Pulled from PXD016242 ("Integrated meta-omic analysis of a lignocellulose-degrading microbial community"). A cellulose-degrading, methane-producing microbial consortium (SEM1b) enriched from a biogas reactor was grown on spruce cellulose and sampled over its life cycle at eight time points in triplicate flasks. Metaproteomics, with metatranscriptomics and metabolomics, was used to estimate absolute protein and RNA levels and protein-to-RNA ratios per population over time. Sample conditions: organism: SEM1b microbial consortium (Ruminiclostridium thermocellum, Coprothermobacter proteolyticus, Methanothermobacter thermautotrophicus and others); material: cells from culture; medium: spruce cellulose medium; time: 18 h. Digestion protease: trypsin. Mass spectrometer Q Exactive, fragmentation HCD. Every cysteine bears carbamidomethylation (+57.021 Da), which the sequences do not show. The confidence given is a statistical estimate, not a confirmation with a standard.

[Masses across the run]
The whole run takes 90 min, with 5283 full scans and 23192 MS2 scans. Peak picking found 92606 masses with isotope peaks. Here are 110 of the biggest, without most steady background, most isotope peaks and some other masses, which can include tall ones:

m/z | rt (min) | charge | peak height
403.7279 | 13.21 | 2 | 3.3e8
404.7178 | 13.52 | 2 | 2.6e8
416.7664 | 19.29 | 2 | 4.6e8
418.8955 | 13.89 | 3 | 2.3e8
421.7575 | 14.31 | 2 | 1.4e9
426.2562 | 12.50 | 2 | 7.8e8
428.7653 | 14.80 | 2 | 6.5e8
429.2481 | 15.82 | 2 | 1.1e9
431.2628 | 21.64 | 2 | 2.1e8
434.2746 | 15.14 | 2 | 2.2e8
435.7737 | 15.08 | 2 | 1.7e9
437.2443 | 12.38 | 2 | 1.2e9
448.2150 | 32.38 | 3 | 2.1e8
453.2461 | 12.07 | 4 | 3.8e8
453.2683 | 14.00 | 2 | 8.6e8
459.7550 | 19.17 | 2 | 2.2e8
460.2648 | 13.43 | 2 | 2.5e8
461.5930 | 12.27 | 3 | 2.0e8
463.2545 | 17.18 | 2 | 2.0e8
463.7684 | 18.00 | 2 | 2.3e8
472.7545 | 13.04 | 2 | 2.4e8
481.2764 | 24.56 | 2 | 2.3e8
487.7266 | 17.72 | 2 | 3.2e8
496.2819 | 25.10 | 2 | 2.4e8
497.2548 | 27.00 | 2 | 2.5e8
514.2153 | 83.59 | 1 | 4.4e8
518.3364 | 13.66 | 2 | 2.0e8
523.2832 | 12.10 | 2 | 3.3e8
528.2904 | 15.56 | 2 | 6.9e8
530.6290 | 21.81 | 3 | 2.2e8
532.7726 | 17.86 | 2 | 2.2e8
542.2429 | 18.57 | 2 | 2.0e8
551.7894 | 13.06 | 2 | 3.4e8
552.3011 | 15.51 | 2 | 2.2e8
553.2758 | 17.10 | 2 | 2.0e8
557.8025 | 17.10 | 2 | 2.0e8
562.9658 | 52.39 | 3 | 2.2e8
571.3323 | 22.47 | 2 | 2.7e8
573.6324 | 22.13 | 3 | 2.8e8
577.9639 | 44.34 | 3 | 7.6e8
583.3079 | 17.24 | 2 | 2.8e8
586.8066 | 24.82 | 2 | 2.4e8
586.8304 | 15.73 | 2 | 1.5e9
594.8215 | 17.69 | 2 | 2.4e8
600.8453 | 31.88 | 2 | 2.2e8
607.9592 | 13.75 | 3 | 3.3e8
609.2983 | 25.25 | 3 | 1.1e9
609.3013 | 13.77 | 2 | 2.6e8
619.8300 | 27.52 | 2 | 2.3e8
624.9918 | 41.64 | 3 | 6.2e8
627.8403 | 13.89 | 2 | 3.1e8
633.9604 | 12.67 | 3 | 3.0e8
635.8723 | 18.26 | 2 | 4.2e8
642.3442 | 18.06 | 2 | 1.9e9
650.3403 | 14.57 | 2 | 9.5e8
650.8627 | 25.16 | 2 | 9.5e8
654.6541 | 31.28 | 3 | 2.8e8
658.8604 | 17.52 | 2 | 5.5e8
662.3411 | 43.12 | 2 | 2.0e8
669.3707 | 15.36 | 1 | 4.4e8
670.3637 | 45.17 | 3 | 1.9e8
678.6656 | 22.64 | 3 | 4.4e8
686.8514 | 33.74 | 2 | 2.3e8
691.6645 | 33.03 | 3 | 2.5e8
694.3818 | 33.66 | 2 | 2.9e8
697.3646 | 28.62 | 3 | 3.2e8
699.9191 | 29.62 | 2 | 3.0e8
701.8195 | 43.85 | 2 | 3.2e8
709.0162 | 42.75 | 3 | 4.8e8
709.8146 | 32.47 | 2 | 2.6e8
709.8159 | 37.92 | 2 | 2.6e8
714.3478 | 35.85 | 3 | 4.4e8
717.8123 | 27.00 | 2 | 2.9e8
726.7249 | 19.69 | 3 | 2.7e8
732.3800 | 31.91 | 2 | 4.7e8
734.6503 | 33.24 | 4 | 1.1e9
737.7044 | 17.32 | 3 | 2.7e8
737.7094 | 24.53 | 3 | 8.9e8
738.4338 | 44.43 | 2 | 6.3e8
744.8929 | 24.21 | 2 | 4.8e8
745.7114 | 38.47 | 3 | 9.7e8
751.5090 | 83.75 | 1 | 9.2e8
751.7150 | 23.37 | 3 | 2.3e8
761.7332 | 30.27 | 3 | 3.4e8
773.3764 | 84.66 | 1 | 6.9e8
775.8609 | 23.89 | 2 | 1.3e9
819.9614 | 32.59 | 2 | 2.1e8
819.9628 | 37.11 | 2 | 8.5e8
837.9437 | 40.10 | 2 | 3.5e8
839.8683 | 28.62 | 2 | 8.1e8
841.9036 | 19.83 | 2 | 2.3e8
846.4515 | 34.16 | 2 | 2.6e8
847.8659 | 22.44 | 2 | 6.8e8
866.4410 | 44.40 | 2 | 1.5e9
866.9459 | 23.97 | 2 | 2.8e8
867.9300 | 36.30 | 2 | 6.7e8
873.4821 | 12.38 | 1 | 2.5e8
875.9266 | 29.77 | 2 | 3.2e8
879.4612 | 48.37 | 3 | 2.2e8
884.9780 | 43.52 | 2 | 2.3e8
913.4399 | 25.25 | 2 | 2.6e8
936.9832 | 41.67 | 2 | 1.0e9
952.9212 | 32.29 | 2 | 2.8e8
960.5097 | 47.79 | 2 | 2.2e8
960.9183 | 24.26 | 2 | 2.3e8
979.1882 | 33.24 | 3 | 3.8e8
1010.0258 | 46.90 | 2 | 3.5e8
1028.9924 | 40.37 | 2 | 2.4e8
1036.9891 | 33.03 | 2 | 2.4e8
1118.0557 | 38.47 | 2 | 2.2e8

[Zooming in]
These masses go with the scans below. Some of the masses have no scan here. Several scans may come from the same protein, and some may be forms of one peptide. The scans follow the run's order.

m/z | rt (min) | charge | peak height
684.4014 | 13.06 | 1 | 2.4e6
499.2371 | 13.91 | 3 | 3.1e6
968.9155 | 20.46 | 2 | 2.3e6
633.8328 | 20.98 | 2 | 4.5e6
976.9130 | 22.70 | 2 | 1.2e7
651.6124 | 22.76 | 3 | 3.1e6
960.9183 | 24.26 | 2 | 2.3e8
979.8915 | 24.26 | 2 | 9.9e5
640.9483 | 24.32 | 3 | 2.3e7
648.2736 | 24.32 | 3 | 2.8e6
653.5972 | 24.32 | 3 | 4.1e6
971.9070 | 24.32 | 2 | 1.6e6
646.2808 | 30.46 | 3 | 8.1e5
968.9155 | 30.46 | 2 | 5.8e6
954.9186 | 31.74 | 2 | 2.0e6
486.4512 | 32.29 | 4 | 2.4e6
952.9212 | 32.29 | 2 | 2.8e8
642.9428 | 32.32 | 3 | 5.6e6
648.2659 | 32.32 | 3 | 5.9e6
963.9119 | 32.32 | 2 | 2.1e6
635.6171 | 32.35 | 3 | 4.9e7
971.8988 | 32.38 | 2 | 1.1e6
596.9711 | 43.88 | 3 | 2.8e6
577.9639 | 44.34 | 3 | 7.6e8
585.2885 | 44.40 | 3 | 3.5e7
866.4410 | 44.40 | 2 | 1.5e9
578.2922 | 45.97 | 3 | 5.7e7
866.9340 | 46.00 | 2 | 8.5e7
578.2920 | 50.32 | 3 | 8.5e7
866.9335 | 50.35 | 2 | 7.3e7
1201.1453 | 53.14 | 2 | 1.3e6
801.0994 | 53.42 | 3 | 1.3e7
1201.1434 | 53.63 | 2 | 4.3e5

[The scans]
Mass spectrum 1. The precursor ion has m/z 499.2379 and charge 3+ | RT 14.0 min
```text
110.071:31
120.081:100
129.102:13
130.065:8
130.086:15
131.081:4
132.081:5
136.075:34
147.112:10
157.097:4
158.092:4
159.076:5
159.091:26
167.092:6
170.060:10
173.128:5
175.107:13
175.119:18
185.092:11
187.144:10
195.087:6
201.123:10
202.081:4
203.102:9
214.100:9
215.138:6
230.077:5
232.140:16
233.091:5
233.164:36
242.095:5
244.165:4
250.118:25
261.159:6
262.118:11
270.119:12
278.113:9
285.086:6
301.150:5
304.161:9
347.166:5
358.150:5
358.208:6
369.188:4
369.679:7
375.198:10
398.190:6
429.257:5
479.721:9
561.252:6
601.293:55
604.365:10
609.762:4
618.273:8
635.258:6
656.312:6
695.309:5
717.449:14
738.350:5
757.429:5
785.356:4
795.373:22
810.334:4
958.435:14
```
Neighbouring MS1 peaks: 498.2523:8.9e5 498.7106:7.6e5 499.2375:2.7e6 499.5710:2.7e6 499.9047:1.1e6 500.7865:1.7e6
Likeliest peptide: ISRDELFTDDER - fairly confident
Source protein: Radical SAM domain protein (Cthe_3076, A3DJZ3, Acetivibrio thermocellus)
Peak assignments: 120.08 -> immonium F, 601.29 -> b5, 175.12 -> y1, 201.12 -> b2, 304.16 -> y2, 635.26 -> y5, 301.15 -> b5 2+, 173.13 -> a2, 158.09 -> y1-NH3

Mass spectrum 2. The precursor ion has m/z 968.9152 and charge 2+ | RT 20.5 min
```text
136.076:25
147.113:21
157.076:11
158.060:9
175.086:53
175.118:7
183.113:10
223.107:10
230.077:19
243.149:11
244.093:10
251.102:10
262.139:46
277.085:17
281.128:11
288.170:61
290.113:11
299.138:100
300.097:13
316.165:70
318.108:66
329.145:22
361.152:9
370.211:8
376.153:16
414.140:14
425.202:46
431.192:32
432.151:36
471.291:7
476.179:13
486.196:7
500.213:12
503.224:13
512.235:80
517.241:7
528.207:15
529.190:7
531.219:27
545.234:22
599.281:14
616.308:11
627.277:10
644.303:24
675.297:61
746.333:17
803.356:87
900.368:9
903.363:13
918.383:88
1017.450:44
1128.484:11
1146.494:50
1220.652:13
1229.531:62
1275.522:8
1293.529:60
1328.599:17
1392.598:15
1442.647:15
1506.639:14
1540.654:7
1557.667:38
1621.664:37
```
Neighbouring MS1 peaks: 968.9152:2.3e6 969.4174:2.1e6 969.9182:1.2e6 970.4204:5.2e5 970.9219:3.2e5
Likeliest peptide: IW(ox)DNVM(ox)EVDGAYSYDK - leaning
Source protein: Extracellular solute-binding protein family 1 (Cthe_1020, A3DE73, Acetivibrio thermocellus), if the peptide is right
Peak assignments: 918.38 -> y8, 803.36 -> y7, 512.24 -> y4, 316.17 -> b2, 318.11 -> W(ox)D internal, 1229.53 -> y11-CH4SO, 288.17 -> a2, 675.30 -> y5, 1293.53 -> y11, 1146.49 -> y10, 425.20 -> y3, 262.14 -> y2, 1017.45 -> y9, 1557.67 -> y14-CH4SO, 1621.66 -> y14, 432.15 -> W(ox)DN internal, 431.19 -> b3, 531.22 -> W(ox)DNV internal, 136.08 -> immonium Y, 644.30 -> b5, 329.15 -> DNV internal, 545.23 -> b4, 147.11 -> y1, 230.08 -> DN internal, 746.33 -> y6, 277.09 -> M(ox)E internal, 1328.60 -> y12-CH4SO, 376.15 -> VM(ox)E internal, 1442.65 -> y13-CH4SO, 528.21 -> b4-NH3, 1392.60 -> y12, 1506.64 -> y13, 476.18 -> DNVM(ox) internal, 290.11 -> W(ox)D-CO internal, 616.31 -> a5, 1128.48 -> y10-H2O, 244.09 -> DGA internal, 223.11 -> YS-CO internal, 251.10 -> YS internal, 627.28 -> b5-NH3, 361.15 -> NVM(ox) internal, 900.37 -> y8-H2O, 1275.52 -> y11-H2O, 517.24 -> a4, 529.19 -> YSYD internal

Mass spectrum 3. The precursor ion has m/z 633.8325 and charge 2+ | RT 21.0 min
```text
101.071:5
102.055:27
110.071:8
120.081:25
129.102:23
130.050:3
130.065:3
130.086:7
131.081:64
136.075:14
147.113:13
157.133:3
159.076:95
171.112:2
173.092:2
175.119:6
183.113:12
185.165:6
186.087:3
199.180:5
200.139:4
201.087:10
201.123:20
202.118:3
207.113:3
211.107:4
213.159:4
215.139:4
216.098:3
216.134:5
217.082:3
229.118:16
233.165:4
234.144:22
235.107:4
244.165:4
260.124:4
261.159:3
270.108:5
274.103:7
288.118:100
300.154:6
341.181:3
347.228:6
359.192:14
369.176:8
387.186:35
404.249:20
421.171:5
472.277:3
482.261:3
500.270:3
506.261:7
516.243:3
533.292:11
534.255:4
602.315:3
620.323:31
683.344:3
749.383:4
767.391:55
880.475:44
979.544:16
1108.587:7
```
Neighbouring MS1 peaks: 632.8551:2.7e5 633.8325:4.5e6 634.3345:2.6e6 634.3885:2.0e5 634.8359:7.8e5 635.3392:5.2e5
Likeliest peptide: SAEVIFSEGLSK - confident
Source protein: Extracellular solute-binding protein family 1 (Cthe_1020, A3DE73, Acetivibrio thermocellus)
Peak assignments: 288.12 -> b3, 159.08 -> b2, 131.08 -> a2, 767.39 -> y7, 880.48 -> y8, 387.19 -> b4, 620.32 -> y6, 102.06 -> immonium E, 120.08 -> immonium F, 129.10 -> y1-H2O, 234.14 -> y2, 201.12 -> LS internal, 404.25 -> y4, 979.54 -> y9, 229.12 -> EV internal, 359.19 -> a4, 147.11 -> y1, 183.11 -> LS-H2O internal, 533.29 -> y5, 201.09 -> AE internal, 369.18 -> b4-H2O, 274.10 -> SEG internal, 1108.59 -> y10, 130.09 -> y1-NH3, 185.17 -> VI-CO internal, 347.23 -> y3, 300.15 -> AEV internal, 421.17 -> FSEG internal, 270.11 -> b3-H2O, 216.13 -> y2-H2O, 260.12 -> a3, 213.16 -> VI internal, 235.11 -> FS internal, 749.38 -> y7-H2O, 211.11 -> EV-H2O internal, 233.17 -> IF-CO internal, 602.32 -> y6-H2O, 500.27 -> b5, 261.16 -> IF internal, 207.11 -> FS-CO internal, 217.08 -> SE internal, 472.28 -> a5, 482.26 -> b5-H2O, 171.11 -> GL internal, 173.09 -> AE-CO internal

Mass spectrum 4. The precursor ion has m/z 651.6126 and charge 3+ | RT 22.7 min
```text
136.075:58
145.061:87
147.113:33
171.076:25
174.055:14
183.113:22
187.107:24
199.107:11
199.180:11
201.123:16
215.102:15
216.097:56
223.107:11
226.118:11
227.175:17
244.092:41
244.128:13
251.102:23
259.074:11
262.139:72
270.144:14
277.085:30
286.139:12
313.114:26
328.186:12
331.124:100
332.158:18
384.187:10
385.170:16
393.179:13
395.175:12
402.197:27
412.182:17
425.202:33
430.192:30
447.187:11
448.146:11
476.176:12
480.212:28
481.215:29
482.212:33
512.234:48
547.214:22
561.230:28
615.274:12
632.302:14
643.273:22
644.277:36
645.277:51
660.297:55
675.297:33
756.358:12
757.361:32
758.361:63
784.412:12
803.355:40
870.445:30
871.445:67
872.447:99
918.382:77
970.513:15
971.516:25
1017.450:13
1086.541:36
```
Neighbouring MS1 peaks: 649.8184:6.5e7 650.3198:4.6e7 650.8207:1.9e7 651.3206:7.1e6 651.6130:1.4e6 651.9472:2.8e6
Likeliest peptide: IW(diox)DNVM(ox)EVDGAYSYDK - fairly confident
Source protein: Extracellular solute-binding protein family 1 (Cthe_1020, A3DE73, Acetivibrio thermocellus)
Peak assignments: 918.38 -> y8, 262.14 -> y2, 136.08 -> immonium Y, 660.30 -> b5, 512.23 -> y4, 244.09 -> DGA internal, 803.36 -> y7, 425.20 -> y3, 675.30 -> y5, 147.11 -> y1, 561.23 -> b4, 643.27 -> b5-NH3, 547.21 -> W(diox)DNV internal, 332.16 -> b2, 632.30 -> a5, 1017.45 -> y9, 393.18 -> y7-H2O 2+, 244.13 -> y2-H2O, 476.18 -> DNVM(ox) internal, 447.19 -> b3, 448.15 -> W(diox)DN internal

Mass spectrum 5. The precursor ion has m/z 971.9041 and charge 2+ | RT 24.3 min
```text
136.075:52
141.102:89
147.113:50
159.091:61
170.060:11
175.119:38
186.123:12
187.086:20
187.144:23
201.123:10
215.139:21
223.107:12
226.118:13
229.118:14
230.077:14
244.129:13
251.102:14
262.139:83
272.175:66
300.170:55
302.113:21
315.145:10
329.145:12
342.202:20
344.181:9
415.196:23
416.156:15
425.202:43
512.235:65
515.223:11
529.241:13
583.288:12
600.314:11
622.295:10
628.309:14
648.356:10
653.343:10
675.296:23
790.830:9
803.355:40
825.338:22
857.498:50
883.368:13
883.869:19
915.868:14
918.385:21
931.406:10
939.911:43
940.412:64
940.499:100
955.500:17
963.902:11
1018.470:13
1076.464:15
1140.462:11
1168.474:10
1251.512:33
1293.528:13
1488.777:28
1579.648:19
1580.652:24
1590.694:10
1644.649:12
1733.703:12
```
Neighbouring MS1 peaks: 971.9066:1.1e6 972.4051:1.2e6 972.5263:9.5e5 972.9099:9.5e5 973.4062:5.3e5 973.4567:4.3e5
Against scan 4, this peptide measures about 10.02 Da lighter. Shared peaks include scan 4's y1, y2, y3, y4, y5, y7 and y8.
Likeliest peptide: IWDNVMEVDGAYSYDK plus a potassium ion in place of a proton (+37.956 Da), site not determined - fairly confident
Source protein: Extracellular solute-binding protein family 1 (Cthe_1020, A3DE73, Acetivibrio thermocellus)
Peak assignments: 262.14 -> y2, 272.18 -> a2, 512.24 -> y4, 159.09 -> immonium W, 300.17 -> b2, 136.08 -> immonium Y, 147.11 -> y1, 425.20 -> y3, 803.36 -> y7, 415.20 -> b3, 675.30 -> y5, 918.39 -> y8, 416.16 -> WDN internal, 628.31 -> b5, 529.24 -> b4, 244.13 -> y2-H2O, 329.15 -> DNV internal, 600.31 -> a5, 515.22 -> WDNV internal

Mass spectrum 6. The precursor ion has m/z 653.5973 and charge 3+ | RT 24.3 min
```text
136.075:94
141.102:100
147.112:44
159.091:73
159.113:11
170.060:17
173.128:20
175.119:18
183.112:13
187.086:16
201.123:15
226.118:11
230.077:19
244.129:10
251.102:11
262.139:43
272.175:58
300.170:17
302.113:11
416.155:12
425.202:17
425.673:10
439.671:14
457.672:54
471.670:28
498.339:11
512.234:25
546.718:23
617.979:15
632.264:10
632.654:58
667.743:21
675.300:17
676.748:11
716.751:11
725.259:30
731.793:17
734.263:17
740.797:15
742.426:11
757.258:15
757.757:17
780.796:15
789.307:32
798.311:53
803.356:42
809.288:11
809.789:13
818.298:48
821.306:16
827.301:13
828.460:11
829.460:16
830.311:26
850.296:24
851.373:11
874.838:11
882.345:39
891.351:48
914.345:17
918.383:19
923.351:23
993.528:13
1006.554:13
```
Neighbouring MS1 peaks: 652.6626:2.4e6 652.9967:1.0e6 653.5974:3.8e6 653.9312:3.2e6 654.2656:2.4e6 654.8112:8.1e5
Against scan 4, this peptide measures about 5.95 Da heavier. Shared peaks include that scan's y1, y2, y3, y4, y5, y7 and y8.
Likeliest peptide: IWDNVM(ox)EVDGAYSYDK plus a calcium ion in place of two protons (+37.947 Da), site not determined - fairly confident
Source protein: Extracellular solute-binding protein family 1 (Cthe_1020, A3DE73, Acetivibrio thermocellus)
Peak assignments: 136.08 -> immonium Y, 159.09 -> immonium W, 272.18 -> a2, 798.31 -> y14-CH4SO 2+, 891.35 -> y15-CH4SO 2+, 147.11 -> y1, 262.14 -> y2, 803.36 -> y7, 830.31 -> y14 2+, 512.23 -> y4, 923.35 -> y15 2+, 918.38 -> y8, 425.20 -> y3, 300.17 -> b2, 675.30 -> y5, 914.35 -> y15-H2O 2+, 821.31 -> y14-H2O 2+, 416.16 -> WDN internal, 244.13 -> y2-H2O, 632.26 -> precursor-CH4SO 3+

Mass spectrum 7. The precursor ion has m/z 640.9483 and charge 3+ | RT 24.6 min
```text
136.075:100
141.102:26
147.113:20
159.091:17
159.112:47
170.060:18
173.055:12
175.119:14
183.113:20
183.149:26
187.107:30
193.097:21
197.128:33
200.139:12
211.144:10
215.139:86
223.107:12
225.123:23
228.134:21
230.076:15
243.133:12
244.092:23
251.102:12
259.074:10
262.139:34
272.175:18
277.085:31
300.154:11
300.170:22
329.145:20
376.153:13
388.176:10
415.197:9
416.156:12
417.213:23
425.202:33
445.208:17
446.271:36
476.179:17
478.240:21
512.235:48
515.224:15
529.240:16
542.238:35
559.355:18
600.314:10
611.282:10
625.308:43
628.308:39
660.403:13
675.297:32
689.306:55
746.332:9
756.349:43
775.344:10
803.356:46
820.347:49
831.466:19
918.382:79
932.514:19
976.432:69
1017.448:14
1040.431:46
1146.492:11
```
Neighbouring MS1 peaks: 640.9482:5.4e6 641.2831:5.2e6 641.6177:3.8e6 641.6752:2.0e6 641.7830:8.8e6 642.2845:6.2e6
Compared with scan 4, the neutral mass is about 31.99 Da lighter. The peaks in common include scan 4's y1, y2, y3, y4, y5, y7, y8 and y9. Shifted by that mass: scan 4's b2 to 300.17, b3 to 415.20, b4 to 529.24, b5 to 628.31.
Likeliest peptide: IWDNVM(ox)EVDGAYSYDK - confident
Source protein: Extracellular solute-binding protein family 1 (Cthe_1020, A3DE73, Acetivibrio thermocellus)
Peak assignments: 136.08 -> immonium Y, 918.38 -> y8, 512.24 -> y4, 803.36 -> y7, 628.31 -> b5, 262.14 -> y2, 425.20 -> y3, 675.30 -> y5, 244.09 -> DGA internal, 300.17 -> b2, 329.15 -> y5-H2O 2+, 147.11 -> y1, 272.18 -> a2, 476.18 -> DNVM(ox) internal, 159.09 -> immonium W, 529.24 -> b4, 515.22 -> WDNV internal, 1017.45 -> y9, 376.15 -> VM(ox)E internal, 416.16 -> WDN internal, 1146.49 -> y10, 600.31 -> a5, 611.28 -> b5-NH3, 775.34 -> b6, 746.33 -> y6, 415.20 -> b3
Probably co-isolated: EIGYMFGM(ox)YR/2 at m/z 641.78, with 175.12 -> y1, 243.13 -> b2, 300.15 -> b3, 542.24 -> y4, 689.31 -> y5, 820.35 -> y6, 1040.43 -> y8

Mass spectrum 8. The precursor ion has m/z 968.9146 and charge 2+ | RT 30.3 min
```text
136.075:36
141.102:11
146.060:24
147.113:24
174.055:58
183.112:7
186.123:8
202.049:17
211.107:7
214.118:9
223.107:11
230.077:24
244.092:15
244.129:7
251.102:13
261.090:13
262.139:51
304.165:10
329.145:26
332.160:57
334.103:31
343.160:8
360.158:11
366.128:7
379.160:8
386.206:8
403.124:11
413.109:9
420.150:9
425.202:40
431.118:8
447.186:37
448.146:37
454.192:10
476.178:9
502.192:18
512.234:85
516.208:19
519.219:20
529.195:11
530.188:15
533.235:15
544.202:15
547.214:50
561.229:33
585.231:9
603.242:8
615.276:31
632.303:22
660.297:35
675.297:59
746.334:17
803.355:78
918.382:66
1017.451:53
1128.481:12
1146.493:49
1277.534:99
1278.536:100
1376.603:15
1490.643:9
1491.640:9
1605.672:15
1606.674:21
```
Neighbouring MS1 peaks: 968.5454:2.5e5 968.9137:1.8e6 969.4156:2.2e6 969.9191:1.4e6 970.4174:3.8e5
Against scan 4, the neutral mass is about 16.00 Da lighter. The peaks in common include scan 4's y1, y2, y3, y4, y5, y7, y8 and y9.
Likeliest peptide: IW(diox)DNVMEVDGAYSYDK - fairly confident
Source protein: Extracellular solute-binding protein family 1 (Cthe_1020, A3DE73, Acetivibrio thermocellus)
Peak assignments: 1278.54 -> y11 isotope, 1277.53 -> y11, 512.23 -> y4, 803.36 -> y7, 918.38 -> y8, 675.30 -> y5, 332.16 -> b2, 1017.45 -> y9, 262.14 -> y2, 547.21 -> W(diox)DNV internal, 1146.49 -> y10, 425.20 -> y3, 447.19 -> b3, 448.15 -> W(diox)DN internal, 136.08 -> immonium Y, 660.30 -> b5, 561.23 -> b4, 334.10 -> W(diox)D internal, 329.15 -> DNV internal, 230.08 -> DN internal, 147.11 -> y1, 632.30 -> a5, 1606.67 -> y14 isotope, 746.33 -> y6, 533.24 -> a4, 244.09 -> DGA internal, 544.20 -> b4-NH3, 1376.60 -> y12, 1605.67 -> y14, 261.09 -> ME internal, 251.10 -> YS internal, 1128.48 -> y10-H2O, 529.20 -> YSYD internal, 223.11 -> YS-CO internal, 360.16 -> VME internal, 304.17 -> a2, 1491.64 -> y13 isotope, 1490.64 -> y13, 214.12 -> NV internal, 343.16 -> VDGA internal, 186.12 -> NV-CO internal, 379.16 -> GAYS internal, 366.13 -> SYD internal, 244.13 -> y2-H2O

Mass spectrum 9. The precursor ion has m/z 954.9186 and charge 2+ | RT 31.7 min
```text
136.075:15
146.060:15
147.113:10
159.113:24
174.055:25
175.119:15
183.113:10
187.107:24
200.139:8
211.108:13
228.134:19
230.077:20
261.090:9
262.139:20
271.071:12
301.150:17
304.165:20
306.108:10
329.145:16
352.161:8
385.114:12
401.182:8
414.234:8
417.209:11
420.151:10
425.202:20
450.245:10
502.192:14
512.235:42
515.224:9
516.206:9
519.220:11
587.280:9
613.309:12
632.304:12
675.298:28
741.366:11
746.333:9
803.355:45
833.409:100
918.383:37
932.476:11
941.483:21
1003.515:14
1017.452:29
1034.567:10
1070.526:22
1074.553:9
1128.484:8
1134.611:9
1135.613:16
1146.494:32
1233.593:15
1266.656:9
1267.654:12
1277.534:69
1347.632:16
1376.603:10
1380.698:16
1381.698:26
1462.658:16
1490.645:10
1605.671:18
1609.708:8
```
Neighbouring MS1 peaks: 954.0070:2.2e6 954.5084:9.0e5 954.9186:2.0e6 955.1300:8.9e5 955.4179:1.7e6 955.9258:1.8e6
Relative to scan 7, this peptide measures about 12.00 Da lighter. The peaks in common include scan 7's y3, y4, y5, y6, y7, y8, y9 and y10.
Likeliest peptide: IW(kyn)DNVMEVDGAYSYDK - fairly confident
Source protein: Extracellular solute-binding protein family 1 (Cthe_1020, A3DE73, Acetivibrio thermocellus)
Peak assignments: 1277.53 -> y11, 803.36 -> y7, 512.24 -> y4, 918.38 -> y8, 1146.49 -> y10, 1017.45 -> y9, 675.30 -> y5, 230.08 -> DN internal, 262.14 -> y2, 425.20 -> y3, 304.17 -> b2, 1605.67 -> y14, 329.15 -> DNV internal, 136.08 -> immonium Y, 632.30 -> b5, 519.22 -> W(kyn)DNV internal, 147.11 -> y1, 1376.60 -> y12, 420.15 -> W(kyn)DN internal, 1490.65 -> y13, 306.11 -> W(kyn)D internal, 515.22 -> b4-H2O, 261.09 -> ME internal, 516.21 -> b4-NH3, 746.33 -> y6, 401.18 -> b3-H2O, 1128.48 -> y10-H2O

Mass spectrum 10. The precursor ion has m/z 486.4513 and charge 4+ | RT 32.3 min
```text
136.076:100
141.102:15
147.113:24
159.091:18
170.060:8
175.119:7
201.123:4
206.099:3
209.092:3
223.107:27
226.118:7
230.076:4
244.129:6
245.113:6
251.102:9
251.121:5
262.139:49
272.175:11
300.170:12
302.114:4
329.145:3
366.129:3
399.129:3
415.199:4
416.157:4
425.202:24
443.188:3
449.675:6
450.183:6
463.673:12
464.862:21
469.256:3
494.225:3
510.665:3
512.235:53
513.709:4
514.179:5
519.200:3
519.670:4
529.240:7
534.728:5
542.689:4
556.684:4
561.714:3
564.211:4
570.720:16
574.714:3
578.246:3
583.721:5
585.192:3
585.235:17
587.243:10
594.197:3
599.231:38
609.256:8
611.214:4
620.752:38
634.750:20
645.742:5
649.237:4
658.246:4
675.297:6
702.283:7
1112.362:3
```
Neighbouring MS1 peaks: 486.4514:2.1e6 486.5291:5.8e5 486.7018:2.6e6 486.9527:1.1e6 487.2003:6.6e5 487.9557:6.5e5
Relative to scan 6, the neutral mass is about 15.99 Da lighter. Shared peaks include that scan's b2, y1, y2, y3, y4 and y5.
Likeliest peptide: IWDNVMEVDGAYSYDK with a calcium ion in place of two protons (+37.947 Da) (unlocalised) - fairly confident
Source protein: Extracellular solute-binding protein family 1 (Cthe_1020, A3DE73, Acetivibrio thermocellus)
Peak assignments: 136.08 -> immonium Y, 512.24 -> y4, 262.14 -> y2, 223.11 -> YS-CO internal, 147.11 -> y1, 425.20 -> y3, 159.09 -> immonium W, 300.17 -> b2, 272.18 -> a2, 251.10 -> YS internal, 529.24 -> b4, 244.13 -> y2-H2O, 245.11 -> y2-NH3, 675.30 -> y5, 583.72 -> y10-H2O 2+, 415.20 -> b3, 658.25 -> y11 2+, 649.24 -> y11-H2O 2+, 416.16 -> WDN internal, 230.08 -> DN internal, 302.11 -> WD internal, 366.13 -> SYD internal, 494.23 -> y4-H2O, 329.15 -> y5-H2O 2+

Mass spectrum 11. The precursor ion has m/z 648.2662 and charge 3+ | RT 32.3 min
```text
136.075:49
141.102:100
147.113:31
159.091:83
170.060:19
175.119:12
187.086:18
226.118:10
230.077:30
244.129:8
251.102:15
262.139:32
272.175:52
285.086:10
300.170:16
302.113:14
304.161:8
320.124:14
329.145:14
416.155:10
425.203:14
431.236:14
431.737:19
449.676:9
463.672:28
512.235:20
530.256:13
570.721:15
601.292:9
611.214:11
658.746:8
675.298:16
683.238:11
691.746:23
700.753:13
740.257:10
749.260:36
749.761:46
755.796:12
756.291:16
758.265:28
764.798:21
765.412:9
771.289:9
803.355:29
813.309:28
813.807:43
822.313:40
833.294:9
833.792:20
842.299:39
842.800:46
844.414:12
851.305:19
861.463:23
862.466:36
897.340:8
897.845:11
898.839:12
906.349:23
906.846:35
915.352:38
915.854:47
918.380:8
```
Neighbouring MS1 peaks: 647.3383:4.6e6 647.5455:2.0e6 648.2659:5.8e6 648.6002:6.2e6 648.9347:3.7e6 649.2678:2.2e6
The same neutral mass as scan 10, at another charge and at about the same time. Recurring here: scan 10's b2, y1, y2, y3, y4 and y5.
Likeliest peptide: IWDNVMEVDGAYSYDK + a calcium ion in place of two protons (+37.947 Da) (site open) - fairly confident
Source protein: Extracellular solute-binding protein family 1 (Cthe_1020, A3DE73, Acetivibrio thermocellus)
Peak assignments: 159.09 -> immonium W, 272.18 -> a2, 136.08 -> immonium Y, 915.85 -> y15 2+ isotope, 813.81 -> y14-NH3 2+, 822.31 -> y14 2+, 915.35 -> y15 2+, 906.85 -> y15-NH3 2+, 262.14 -> y2, 147.11 -> y1, 230.08 -> DN internal, 803.36 -> y7, 813.31 -> y14-H2O 2+, 906.35 -> y15-H2O 2+, 764.80 -> y13 2+, 512.24 -> y4, 675.30 -> y5, 300.17 -> b2, 756.29 -> y13-NH3 2+, 251.10 -> YS internal, 425.20 -> y3, 329.15 -> y5-H2O 2+, 302.11 -> WD internal, 755.80 -> y13-H2O 2+, 416.16 -> WDN internal, 918.38 -> y8, 244.13 -> y2-H2O

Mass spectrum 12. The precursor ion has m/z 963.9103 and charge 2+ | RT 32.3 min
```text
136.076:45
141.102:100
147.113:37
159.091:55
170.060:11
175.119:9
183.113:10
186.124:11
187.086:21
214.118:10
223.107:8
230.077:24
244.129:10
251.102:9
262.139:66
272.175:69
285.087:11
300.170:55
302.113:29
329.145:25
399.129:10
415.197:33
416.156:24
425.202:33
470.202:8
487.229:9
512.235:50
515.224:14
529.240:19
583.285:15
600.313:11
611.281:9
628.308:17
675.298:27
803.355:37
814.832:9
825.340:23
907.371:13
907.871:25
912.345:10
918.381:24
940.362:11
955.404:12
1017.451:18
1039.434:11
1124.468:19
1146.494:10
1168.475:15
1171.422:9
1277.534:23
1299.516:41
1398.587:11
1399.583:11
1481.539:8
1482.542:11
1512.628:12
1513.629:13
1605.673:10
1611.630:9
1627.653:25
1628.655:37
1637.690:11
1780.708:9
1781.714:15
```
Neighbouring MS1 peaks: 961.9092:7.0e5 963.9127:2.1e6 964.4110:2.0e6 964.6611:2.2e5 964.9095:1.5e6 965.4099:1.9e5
Relative to scan 7, the neutral mass is about 5.98 Da heavier. Recurring here: scan 7's y1, y2, y3, y4, y5, y7, y8 and y9.
Likeliest peptide: IWDNVMEVDGAYSYDK and a sodium ion in place of a proton (+21.982 Da), position not fixed by the fragments - fairly confident
Source protein: Extracellular solute-binding protein family 1 (Cthe_1020, A3DE73, Acetivibrio thermocellus)
Peak assignments: 272.18 -> a2, 262.14 -> y2, 300.17 -> b2, 159.09 -> immonium W, 512.24 -> y4, 136.08 -> immonium Y, 1299.52 -> y11, 1628.66 -> y14 isotope, 803.36 -> y7, 147.11 -> y1, 415.20 -> b3, 425.20 -> y3, 302.11 -> WD internal, 675.30 -> y5, 907.87 -> y15 2+ isotope, 329.15 -> DNV internal, 1627.65 -> y14, 416.16 -> WDN internal, 230.08 -> DN internal, 918.38 -> y8, 1124.47 -> b9, 529.24 -> b4, 1017.45 -> y9, 628.31 -> b5, 1168.48 -> y10, 1781.71 -> b15 isotope, 515.22 -> WDNV internal, 1513.63 -> y13 isotope, 907.37 -> y15 2+, 955.40 -> precursor-NH3 2+, 1512.63 -> y13, 600.31 -> a5, 1399.58 -> y12 isotope, 186.12 -> NV-CO internal, 1398.59 -> y12, 244.13 -> y2-H2O, 214.12 -> NV internal, 251.10 -> E(na)V internal, 611.28 -> b5-NH3, 1780.71 -> b15

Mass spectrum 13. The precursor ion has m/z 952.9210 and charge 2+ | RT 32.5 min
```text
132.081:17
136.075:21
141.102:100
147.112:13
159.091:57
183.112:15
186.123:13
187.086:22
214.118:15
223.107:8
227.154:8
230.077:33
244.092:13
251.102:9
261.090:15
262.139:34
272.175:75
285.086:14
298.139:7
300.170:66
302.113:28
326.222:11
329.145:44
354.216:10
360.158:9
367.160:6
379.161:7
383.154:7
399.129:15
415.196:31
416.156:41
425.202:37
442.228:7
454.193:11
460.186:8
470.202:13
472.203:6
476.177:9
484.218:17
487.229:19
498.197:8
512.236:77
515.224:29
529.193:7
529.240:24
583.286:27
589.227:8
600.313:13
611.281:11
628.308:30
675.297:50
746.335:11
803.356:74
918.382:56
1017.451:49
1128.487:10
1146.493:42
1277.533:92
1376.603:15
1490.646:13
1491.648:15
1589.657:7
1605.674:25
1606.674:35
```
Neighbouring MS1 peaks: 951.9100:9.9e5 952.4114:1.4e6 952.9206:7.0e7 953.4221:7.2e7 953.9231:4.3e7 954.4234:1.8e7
Relative to scan 9, the neutral mass is about 4.00 Da lighter. Shared peaks include that scan's y7, y8, y9, y10, y11, y12, y13 and y14. Moved by the same mass: scan 9's b2 to 300.17, b5 to 628.31.
Likeliest peptide: IWDNVMEVDGAYSYDK - confident
Source protein: Extracellular solute-binding protein family 1 (Cthe_1020, A3DE73, Acetivibrio thermocellus)
Peak assignments: 1277.53 -> y11, 512.24 -> y4, 272.18 -> a2, 803.36 -> y7, 300.17 -> b2, 159.09 -> immonium W, 918.38 -> y8, 675.30 -> y5, 1017.45 -> y9, 329.15 -> DNV internal, 1146.49 -> y10, 416.16 -> WDN internal, 425.20 -> y3, 1606.67 -> y14 isotope, 262.14 -> y2, 230.08 -> DN internal, 415.20 -> b3, 628.31 -> b5, 515.22 -> WDNV internal, 302.11 -> WD internal, 1605.67 -> y14, 529.24 -> b4, 136.08 -> immonium Y, 1491.65 -> y13 isotope, 214.12 -> NV internal, 1376.60 -> y12, 261.09 -> ME internal, 244.09 -> DGA internal, 186.12 -> NV-CO internal, 147.11 -> y1, 1490.65 -> y13, 600.31 -> a5, 746.34 -> y6, 611.28 -> b5-NH3, 1128.49 -> y10-H2O, 360.16 -> VME internal, 251.10 -> YS internal, 223.11 -> YS-CO internal, 460.19 -> DNVM internal, 529.19 -> YSYD internal, 379.16 -> GAYS internal

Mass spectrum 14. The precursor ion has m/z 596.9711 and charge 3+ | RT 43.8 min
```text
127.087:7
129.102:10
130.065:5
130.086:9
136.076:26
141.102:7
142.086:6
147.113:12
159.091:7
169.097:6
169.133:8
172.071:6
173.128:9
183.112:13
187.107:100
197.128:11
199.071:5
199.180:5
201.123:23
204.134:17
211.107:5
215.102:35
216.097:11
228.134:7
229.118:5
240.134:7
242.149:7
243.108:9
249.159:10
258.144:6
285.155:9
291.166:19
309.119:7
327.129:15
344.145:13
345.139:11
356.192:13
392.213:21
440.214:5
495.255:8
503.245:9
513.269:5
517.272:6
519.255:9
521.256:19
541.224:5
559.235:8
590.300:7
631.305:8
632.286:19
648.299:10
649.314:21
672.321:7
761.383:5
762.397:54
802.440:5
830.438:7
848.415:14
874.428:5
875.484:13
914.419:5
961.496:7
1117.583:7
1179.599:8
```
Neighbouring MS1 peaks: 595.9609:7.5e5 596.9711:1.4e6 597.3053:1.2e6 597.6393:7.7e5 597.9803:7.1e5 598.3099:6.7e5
Likeliest peptide: unassigned

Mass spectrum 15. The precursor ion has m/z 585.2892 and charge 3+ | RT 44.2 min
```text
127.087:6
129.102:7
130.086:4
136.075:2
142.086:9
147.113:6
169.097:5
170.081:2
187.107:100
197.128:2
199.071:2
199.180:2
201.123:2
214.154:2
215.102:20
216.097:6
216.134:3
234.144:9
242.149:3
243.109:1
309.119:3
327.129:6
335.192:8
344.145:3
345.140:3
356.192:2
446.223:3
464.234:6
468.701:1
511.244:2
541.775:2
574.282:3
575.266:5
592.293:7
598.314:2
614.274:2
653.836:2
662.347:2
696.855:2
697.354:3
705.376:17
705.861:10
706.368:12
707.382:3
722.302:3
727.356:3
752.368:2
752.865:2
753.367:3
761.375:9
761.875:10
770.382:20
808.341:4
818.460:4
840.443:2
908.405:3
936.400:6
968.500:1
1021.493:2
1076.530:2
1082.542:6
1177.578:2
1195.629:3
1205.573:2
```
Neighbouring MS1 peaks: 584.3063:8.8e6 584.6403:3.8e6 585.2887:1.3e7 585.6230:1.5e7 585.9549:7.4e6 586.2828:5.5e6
Likeliest peptide: no reliable match

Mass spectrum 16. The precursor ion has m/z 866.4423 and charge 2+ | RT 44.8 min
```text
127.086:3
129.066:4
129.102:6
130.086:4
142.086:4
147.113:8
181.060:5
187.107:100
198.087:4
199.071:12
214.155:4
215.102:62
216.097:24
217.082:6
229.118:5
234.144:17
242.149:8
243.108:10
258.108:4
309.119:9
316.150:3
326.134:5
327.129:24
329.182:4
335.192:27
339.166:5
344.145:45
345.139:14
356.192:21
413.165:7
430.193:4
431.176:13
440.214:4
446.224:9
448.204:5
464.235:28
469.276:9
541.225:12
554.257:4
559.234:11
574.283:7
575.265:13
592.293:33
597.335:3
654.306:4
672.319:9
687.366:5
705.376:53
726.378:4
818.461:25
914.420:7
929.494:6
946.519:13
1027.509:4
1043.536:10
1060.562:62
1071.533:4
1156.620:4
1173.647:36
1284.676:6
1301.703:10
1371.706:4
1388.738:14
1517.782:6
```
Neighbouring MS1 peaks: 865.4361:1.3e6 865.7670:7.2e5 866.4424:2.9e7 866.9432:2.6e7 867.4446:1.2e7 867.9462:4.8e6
Likeliest peptide: DVESQINQILQETSK - confident
Source protein: Extracellular solute-binding protein family 1 (Cthe_1020, A3DE73, Acetivibrio thermocellus)
Peak assignments: 187.11 -> a2, 215.10 -> b2, 1060.56 -> y9, 705.38 -> y6, 344.15 -> b3, 1173.65 -> y10, 592.29 -> y5, 464.24 -> y4, 335.19 -> y3, 818.46 -> y7, 216.10 -> SQ internal, 327.13 -> ESQ-H2O internal, 356.19 -> QIN internal, 234.14 -> y2, 1388.74 -> y12, 345.14 -> ESQ internal, 431.18 -> b4, 575.27 -> y5-NH3, 946.52 -> y8, 541.23 -> b5-H2O, 199.07 -> ES-H2O internal, 559.23 -> b5, 243.11 -> NQ internal, 1043.54 -> y9-NH3, 1301.70 -> y11, 446.22 -> y4-H2O, 469.28 -> INQI internal, 672.32 -> b6, 242.15 -> QI internal, 147.11 -> y1, 914.42 -> b8, 413.17 -> b4-H2O, 574.28 -> y5-H2O, 1284.68 -> y11-NH3, 129.10 -> y1-H2O, 217.08 -> ES internal, 1517.78 -> y13, 929.49 -> y8-NH3, 326.13 -> b3-H2O, 229.12 -> VE internal, 687.37 -> y6-H2O, 1371.71 -> y12-NH3, 1156.62 -> y10-NH3, 654.31 -> b6-H2O, 198.09 -> SQ-H2O internal, 329.18 -> SQI internal, 258.11 -> QE internal, 214.16 -> QI-CO internal, 130.09 -> y1-NH3, 1027.51 -> b9, 316.15 -> a3

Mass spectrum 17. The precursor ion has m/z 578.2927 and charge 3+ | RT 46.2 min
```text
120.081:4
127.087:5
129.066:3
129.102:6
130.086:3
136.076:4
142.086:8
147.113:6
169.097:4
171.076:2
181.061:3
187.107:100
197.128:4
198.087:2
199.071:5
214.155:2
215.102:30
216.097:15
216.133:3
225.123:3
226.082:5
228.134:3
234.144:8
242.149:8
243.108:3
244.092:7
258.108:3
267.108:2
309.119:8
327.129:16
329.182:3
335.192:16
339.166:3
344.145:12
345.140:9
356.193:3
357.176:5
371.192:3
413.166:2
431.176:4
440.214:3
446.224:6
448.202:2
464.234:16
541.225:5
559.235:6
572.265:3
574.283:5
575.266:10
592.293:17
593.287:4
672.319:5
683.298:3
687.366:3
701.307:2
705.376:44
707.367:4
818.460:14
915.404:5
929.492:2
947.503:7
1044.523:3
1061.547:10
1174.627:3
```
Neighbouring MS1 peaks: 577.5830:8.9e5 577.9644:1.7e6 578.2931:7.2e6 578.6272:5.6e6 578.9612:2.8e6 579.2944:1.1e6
Compared with scan 16, the neutral mass is about 0.99 Da heavier. Recurring here: that scan's b6, y1, y2, y3, y4, y5, y6 and y7. Moved by the same mass: that scan's b8 to 915.40, y8 to 947.50, y9 to 1061.55, y10 to 1174.63.
Likeliest peptide: DVESQINQ(deam)ILQETSK - fairly confident; alternatively DVESQIN(deam)QILQETSK - doubtful
The peaks do not settle the modification site.
Source protein: Extracellular solute-binding protein family 1 (Cthe_1020, A3DE73, Acetivibrio thermocellus)
Peak assignments, assuming the first: 187.11 -> a2, 705.38 -> y6, 215.10 -> b2, 592.29 -> y5, 335.19 -> y3, 464.23 -> y4, 327.13 -> ESQ-H2O internal, 216.10 -> SQ internal, 818.46 -> y7, 344.15 -> b3, 1061.55 -> y9, 575.27 -> y5-NH3, 345.14 -> ESQ internal, 234.14 -> y2, 242.15 -> QI internal, 244.09 -> NQ(deam) internal, 947.50 -> y8, 446.22 -> y4-H2O, 559.24 -> b5, 147.11 -> y1, 129.10 -> y1-H2O, 357.18 -> INQ(deam) internal, 672.32 -> b6, 541.23 -> b5-H2O, 574.28 -> y5-H2O, 915.40 -> b8, 431.18 -> b4, 228.13 -> IN internal, 1174.63 -> y10, 356.19 -> QIN internal, 329.18 -> SQI internal, 258.11 -> QE internal, 130.09 -> y1-NH3, 216.13 -> y2-H2O, 687.37 -> y6-H2O, 371.19 -> LQE internal, 1044.52 -> y9-NH3, 198.09 -> SQ-H2O internal, 413.17 -> b4-H2O, 214.16 -> QI-CO internal, 929.49 -> y8-H2O

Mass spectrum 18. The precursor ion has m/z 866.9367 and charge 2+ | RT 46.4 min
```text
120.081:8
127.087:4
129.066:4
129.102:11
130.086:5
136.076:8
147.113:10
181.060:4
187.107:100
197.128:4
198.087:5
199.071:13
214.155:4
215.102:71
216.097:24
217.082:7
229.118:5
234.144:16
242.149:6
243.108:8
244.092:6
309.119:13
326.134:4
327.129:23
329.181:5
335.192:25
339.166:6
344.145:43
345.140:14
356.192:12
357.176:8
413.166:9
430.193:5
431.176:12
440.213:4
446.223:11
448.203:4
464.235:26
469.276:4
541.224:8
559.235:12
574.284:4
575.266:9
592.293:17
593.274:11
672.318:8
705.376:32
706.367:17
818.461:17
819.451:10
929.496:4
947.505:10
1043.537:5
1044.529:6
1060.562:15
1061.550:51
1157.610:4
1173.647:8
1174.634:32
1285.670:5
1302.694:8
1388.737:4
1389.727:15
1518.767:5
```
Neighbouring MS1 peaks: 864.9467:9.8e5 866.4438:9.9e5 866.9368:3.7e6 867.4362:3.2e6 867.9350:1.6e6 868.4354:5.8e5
The same neutral mass as scan 17, in a different charge state and at about the same time. Shared peaks include that scan's y3, y4, y5, y6, y7, y8, y9 and y10.
Likeliest peptide: DVESQINQ(deam)ILQETSK - fairly confident
Source protein: Extracellular solute-binding protein family 1 (Cthe_1020, A3DE73, Acetivibrio thermocellus)
Peak assignments: 187.11 -> a2, 215.10 -> b2, 1061.55 -> y9, 344.15 -> b3, 1174.63 -> y10, 705.38 -> y6, 464.24 -> y4, 335.19 -> y3, 216.10 -> SQ internal, 327.13 -> ESQ-H2O internal, 592.29 -> y5, 818.46 -> y7, 234.14 -> y2, 1389.73 -> y12, 345.14 -> ESQ internal, 199.07 -> ES-H2O internal, 356.19 -> QIN internal, 431.18 -> b4, 559.24 -> b5, 129.10 -> y1-H2O, 446.22 -> y4-H2O, 147.11 -> y1, 947.51 -> y8, 575.27 -> y5-NH3, 413.17 -> b4-H2O, 672.32 -> b6, 541.22 -> b5-H2O, 357.18 -> INQ(deam) internal, 1302.69 -> y11, 217.08 -> ES internal, 1044.53 -> y9-NH3, 242.15 -> QI internal, 244.09 -> NQ(deam) internal, 229.12 -> VE internal, 198.09 -> SQ-H2O internal, 1043.54 -> y9-H2O, 1518.77 -> y13, 1285.67 -> y11-NH3, 329.18 -> SQI internal, 130.09 -> y1-NH3, 1157.61 -> y10-NH3, 326.13 -> b3-H2O, 929.50 -> y8-H2O, 574.28 -> y5-H2O, 214.16 -> QI-CO internal

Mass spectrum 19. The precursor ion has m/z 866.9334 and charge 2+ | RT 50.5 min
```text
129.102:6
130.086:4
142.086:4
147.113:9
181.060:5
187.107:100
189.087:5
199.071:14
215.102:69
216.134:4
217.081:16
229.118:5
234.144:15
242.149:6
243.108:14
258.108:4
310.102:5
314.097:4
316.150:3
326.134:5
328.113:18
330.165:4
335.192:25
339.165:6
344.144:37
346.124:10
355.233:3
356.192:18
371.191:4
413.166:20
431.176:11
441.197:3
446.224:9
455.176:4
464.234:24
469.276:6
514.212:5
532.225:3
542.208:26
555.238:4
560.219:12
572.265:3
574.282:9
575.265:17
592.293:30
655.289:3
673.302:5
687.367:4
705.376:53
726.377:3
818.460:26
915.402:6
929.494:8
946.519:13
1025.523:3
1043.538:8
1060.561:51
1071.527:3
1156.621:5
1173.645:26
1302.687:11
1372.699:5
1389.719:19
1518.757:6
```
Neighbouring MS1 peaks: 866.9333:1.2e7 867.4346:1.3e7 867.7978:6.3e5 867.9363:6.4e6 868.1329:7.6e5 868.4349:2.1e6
The same neutral mass as scan 17, in a different charge state, but 4 min later. A modification may sit on another residue here, which would move the fragments between the two sites. Shared peaks include scan 17's b8, y1, y2, y3, y4, y5, y6 and y7.
Likeliest peptide: DVESQ(deam)INQILQETSK - confident
Source protein: Extracellular solute-binding protein family 1 (Cthe_1020, A3DE73, Acetivibrio thermocellus)
Peak assignments: 187.11 -> a2, 215.10 -> b2, 705.38 -> y6, 1060.56 -> y9, 344.14 -> b3, 592.29 -> y5, 542.21 -> b5-H2O, 818.46 -> y7, 1173.65 -> y10, 335.19 -> y3, 464.23 -> y4, 413.17 -> b4-H2O, 1389.72 -> y12, 328.11 -> ESQ(deam)-H2O internal, 356.19 -> INQ internal, 575.27 -> y5-NH3, 217.08 -> ES internal, 234.14 -> y2, 199.07 -> ES-H2O internal, 243.11 -> NQ internal, 946.52 -> y8, 560.22 -> b5, 1302.69 -> y11, 431.18 -> b4, 346.12 -> ESQ(deam) internal, 147.11 -> y1, 446.22 -> y4-H2O, 574.28 -> y5-H2O, 929.49 -> y8-NH3, 1043.54 -> y9-NH3, 129.10 -> y1-H2O, 469.28 -> INQI internal, 1518.76 -> y13, 915.40 -> b8, 242.15 -> QI internal, 673.30 -> b6, 326.13 -> b3-H2O, 229.12 -> VE internal, 1156.62 -> y10-NH3, 1372.70 -> y12-NH3, 189.09 -> TS internal, 216.13 -> y2-H2O, 330.17 -> SQ(deam)I internal, 371.19 -> LQE internal, 130.09 -> y1-NH3, 258.11 -> QE internal, 687.37 -> y6-H2O, 532.23 -> a5, 316.15 -> a3, 655.29 -> b6-H2O, 355.23 -> QIL internal

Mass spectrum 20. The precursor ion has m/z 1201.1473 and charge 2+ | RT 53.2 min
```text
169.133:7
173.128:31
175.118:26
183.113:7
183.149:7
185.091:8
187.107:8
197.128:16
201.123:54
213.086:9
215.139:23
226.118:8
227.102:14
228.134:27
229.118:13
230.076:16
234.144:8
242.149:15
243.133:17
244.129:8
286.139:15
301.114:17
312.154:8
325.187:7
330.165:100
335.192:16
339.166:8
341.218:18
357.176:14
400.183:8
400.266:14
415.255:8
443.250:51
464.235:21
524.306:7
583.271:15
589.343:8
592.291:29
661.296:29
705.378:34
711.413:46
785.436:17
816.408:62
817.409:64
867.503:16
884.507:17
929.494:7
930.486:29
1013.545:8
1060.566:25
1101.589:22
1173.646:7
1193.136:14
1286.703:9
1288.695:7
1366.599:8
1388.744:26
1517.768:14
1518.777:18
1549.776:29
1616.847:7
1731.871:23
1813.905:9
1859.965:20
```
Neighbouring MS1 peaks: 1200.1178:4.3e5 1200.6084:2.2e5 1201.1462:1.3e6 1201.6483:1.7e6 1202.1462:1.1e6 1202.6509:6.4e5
Against scan 18, this peptide measures about 668.42 Da heavier. Recurring here: scan 18's y2, y3, y4, y5 and y6.
Likeliest peptide: TVQ(deam)IVKDVESQINQILQETSK - confident
Source protein: Extracellular solute-binding protein family 1 (Cthe_1020, A3DE73, Acetivibrio thermocellus)
Peak assignments: 330.17 -> b3, 201.12 -> b2, 443.25 -> b4, 705.38 -> y6, 173.13 -> a2, 592.29 -> y5, 930.49 -> y16 2+, 228.13 -> IN internal, 1388.74 -> y12, 1060.57 -> y9, 215.14 -> Q(deam)I-CO internal, 1731.87 -> y15, 464.24 -> y4, 1859.97 -> y16, 1518.78 -> y13 isotope, 785.44 -> b7, 884.51 -> b8, 243.13 -> Q(deam)I internal, 335.19 -> y3, 242.15 -> QI internal, 1517.77 -> y13, 229.12 -> VQ(deam) internal, 1013.55 -> b9, 415.26 -> a4, 234.14 -> y2, 244.13 -> KD internal, 312.15 -> b3-H2O, 1616.85 -> y14, 929.49 -> y8-NH3, 1173.65 -> y10, 524.31 -> b5-H2O, 183.11 -> b2-H2O

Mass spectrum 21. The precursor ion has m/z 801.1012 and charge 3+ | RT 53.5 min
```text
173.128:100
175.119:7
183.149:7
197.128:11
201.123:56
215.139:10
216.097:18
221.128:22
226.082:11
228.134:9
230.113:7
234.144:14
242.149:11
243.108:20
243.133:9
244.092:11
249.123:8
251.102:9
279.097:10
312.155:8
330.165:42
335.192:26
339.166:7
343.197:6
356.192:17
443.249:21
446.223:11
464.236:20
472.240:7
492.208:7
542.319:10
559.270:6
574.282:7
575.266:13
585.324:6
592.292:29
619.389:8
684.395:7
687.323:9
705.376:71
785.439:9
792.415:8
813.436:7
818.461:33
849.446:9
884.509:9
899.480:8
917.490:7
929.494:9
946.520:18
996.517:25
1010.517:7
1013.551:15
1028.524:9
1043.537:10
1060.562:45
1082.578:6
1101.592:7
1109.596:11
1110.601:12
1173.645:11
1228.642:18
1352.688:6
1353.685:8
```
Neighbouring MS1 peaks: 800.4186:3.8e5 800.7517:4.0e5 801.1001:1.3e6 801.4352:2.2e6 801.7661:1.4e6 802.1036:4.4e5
The same neutral mass as scan 20, in a different charge state and at about the same time. The peaks in common include that scan's b9, y2, y3, y4, y5, y6, y9 and y10.
Likeliest peptide: TVQ(deam)IVKDVESQINQILQETSK - confident
Source protein: Extracellular solute-binding protein family 1 (Cthe_1020, A3DE73, Acetivibrio thermocellus)
Peak assignments: 173.13 -> a2, 705.38 -> y6, 201.12 -> b2, 1060.56 -> y9, 330.17 -> b3, 818.46 -> y7, 592.29 -> y5, 335.19 -> y3, 996.52 -> b9-NH3, 443.25 -> b4, 464.24 -> y4, 243.11 -> NQ internal, 946.52 -> y8, 1228.64 -> b11, 216.10 -> SQ internal, 356.19 -> QIN internal, 1013.55 -> b9, 234.14 -> y2, 575.27 -> y5-NH3, 1173.65 -> y10, 242.15 -> QI internal, 446.22 -> y4-H2O, 215.14 -> Q(deam)I-CO internal, 542.32 -> b5, 1043.54 -> y9-NH3, 228.13 -> IN internal, 243.13 -> Q(deam)I internal, 785.44 -> b7, 929.49 -> y8-NH3, 884.51 -> b8, 312.16 -> b3-H2O, 792.42 -> b14 2+, 472.24 -> KDVE internal, 574.28 -> y5-H2O, 343.20 -> VKD internal, 1082.58 -> b10-H2O

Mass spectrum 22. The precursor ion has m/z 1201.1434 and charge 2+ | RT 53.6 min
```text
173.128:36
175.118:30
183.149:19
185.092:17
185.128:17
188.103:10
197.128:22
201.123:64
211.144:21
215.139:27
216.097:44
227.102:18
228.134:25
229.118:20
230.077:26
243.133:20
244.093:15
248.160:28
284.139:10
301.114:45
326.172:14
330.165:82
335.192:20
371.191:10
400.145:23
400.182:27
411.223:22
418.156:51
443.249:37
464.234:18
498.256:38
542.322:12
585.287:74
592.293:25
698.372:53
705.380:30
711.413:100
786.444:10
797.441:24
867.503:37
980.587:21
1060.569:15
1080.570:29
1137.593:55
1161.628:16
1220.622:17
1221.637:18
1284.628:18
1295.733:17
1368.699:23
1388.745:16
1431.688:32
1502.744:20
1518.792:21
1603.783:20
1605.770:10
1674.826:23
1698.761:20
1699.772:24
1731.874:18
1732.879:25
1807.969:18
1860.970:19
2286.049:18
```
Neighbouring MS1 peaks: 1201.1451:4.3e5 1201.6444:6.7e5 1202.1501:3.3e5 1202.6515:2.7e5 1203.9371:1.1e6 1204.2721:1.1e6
The same precursor as scan 20 and at about the same time. The peaks in common include that scan's b4, y3, y4, y5, y6, y9, y12 and y15.
Likeliest peptide: TVQ(deam)IVKDVESQINQILQETSK - confident
Source protein: Extracellular solute-binding protein family 1 (Cthe_1020, A3DE73, Acetivibrio thermocellus)
Peak assignments: 330.17 -> b3, 201.12 -> b2, 443.25 -> b4, 173.13 -> a2, 705.38 -> y6, 1732.88 -> y15 isotope, 592.29 -> y5, 335.19 -> y3, 464.23 -> y4, 1731.87 -> y15, 1388.75 -> y12, 1060.57 -> y9, 542.32 -> b5, 371.19 -> LQE internal

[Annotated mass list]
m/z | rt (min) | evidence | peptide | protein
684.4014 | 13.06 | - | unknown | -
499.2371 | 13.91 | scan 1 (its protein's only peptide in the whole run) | ISRDELFTDDER | Radical SAM domain protein (A3DJZ3) (rests on one peptide)
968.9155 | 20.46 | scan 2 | IW(ox)DNVM(ox)EVDGAYSYDK (uncertain) | Extracellular solute-binding protein family 1 (A3DE73), if the peptide is right
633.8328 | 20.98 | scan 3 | SAEVIFSEGLSK | Extracellular solute-binding protein family 1 (A3DE73)
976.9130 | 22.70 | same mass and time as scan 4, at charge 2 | IW(diox)DNVM(ox)EVDGAYSYDK | Extracellular solute-binding protein family 1 (A3DE73)
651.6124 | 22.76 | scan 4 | IW(diox)DNVM(ox)EVDGAYSYDK | Extracellular solute-binding protein family 1 (A3DE73)
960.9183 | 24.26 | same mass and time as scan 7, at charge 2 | IWDNVM(ox)EVDGAYSYDK | Extracellular solute-binding protein family 1 (A3DE73)
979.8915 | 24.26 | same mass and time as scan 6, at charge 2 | IWDNVM(ox)EVDGAYSYDK with a calcium ion in place of two protons (+37.947 Da); the site is not settled | Extracellular solute-binding protein family 1 (A3DE73)
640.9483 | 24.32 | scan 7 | IWDNVM(ox)EVDGAYSYDK | Extracellular solute-binding protein family 1 (A3DE73)
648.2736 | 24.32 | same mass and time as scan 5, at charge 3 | IWDNVMEVDGAYSYDK and a potassium ion in place of a proton (+37.956 Da), position not fixed by the fragments | Extracellular solute-binding protein family 1 (A3DE73)
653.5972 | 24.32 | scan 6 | IWDNVM(ox)EVDGAYSYDK, carrying a calcium ion in place of two protons (+37.947 Da) at an undetermined site | Extracellular solute-binding protein family 1 (A3DE73)
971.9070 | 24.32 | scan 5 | IWDNVMEVDGAYSYDK with a potassium ion in place of a proton (+37.956 Da); the site is not settled | Extracellular solute-binding protein family 1 (A3DE73)
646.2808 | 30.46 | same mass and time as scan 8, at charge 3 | IW(diox)DNVMEVDGAYSYDK | Extracellular solute-binding protein family 1 (A3DE73)
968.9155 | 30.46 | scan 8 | IW(diox)DNVMEVDGAYSYDK | Extracellular solute-binding protein family 1 (A3DE73)
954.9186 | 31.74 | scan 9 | IW(kyn)DNVMEVDGAYSYDK | Extracellular solute-binding protein family 1 (A3DE73)
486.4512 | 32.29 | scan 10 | IWDNVMEVDGAYSYDK and a calcium ion in place of two protons (+37.947 Da), position not fixed by the fragments | Extracellular solute-binding protein family 1 (A3DE73)
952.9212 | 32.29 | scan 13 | IWDNVMEVDGAYSYDK | Extracellular solute-binding protein family 1 (A3DE73)
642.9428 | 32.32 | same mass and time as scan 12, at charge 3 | IWDNVMEVDGAYSYDK and a sodium ion in place of a proton (+21.982 Da), position not fixed by the fragments | Extracellular solute-binding protein family 1 (A3DE73)
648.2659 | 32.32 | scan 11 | IWDNVMEVDGAYSYDK with a calcium ion in place of two protons (+37.947 Da); the site is not settled | Extracellular solute-binding protein family 1 (A3DE73)
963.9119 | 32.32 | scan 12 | IWDNVMEVDGAYSYDK with a sodium ion in place of a proton (+21.982 Da) (unlocalised) | Extracellular solute-binding protein family 1 (A3DE73)
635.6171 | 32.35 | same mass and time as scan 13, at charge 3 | IWDNVMEVDGAYSYDK | Extracellular solute-binding protein family 1 (A3DE73)
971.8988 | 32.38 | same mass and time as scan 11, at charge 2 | IWDNVMEVDGAYSYDK and a calcium ion in place of two protons (+37.947 Da), position not fixed by the fragments | Extracellular solute-binding protein family 1 (A3DE73)
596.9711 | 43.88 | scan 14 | unknown | -
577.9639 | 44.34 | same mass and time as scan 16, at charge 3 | DVESQINQILQETSK | Extracellular solute-binding protein family 1 (A3DE73)
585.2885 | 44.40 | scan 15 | unknown | -
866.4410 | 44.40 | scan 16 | DVESQINQILQETSK | Extracellular solute-binding protein family 1 (A3DE73)
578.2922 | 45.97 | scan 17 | DVESQINQ(deam)ILQETSK (site uncertain) | Extracellular solute-binding protein family 1 (A3DE73)
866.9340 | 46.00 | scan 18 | DVESQINQ(deam)ILQETSK | Extracellular solute-binding protein family 1 (A3DE73)
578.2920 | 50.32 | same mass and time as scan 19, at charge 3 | DVESQ(deam)INQILQETSK | Extracellular solute-binding protein family 1 (A3DE73)
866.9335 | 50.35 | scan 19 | DVESQ(deam)INQILQETSK | Extracellular solute-binding protein family 1 (A3DE73)
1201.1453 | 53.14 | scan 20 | TVQ(deam)IVKDVESQINQILQETSK | Extracellular solute-binding protein family 1 (A3DE73)
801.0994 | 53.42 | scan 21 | TVQ(deam)IVKDVESQINQILQETSK | Extracellular solute-binding protein family 1 (A3DE73)
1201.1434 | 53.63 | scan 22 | TVQ(deam)IVKDVESQINQILQETSK | Extracellular solute-binding protein family 1 (A3DE73)

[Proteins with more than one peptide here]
- Scans 3, 4, 5, 6, 7, 8, 9, 10, 11, 12, 13, 16, 17, 18, 19, 20, 21 and 22: 4 peptides of Extracellular solute-binding protein family 1 (Cthe_1020, A3DE73, Acetivibrio thermocellus). These scans cover residues 411-459 of its 459 residues. Scan 2 may belong here too.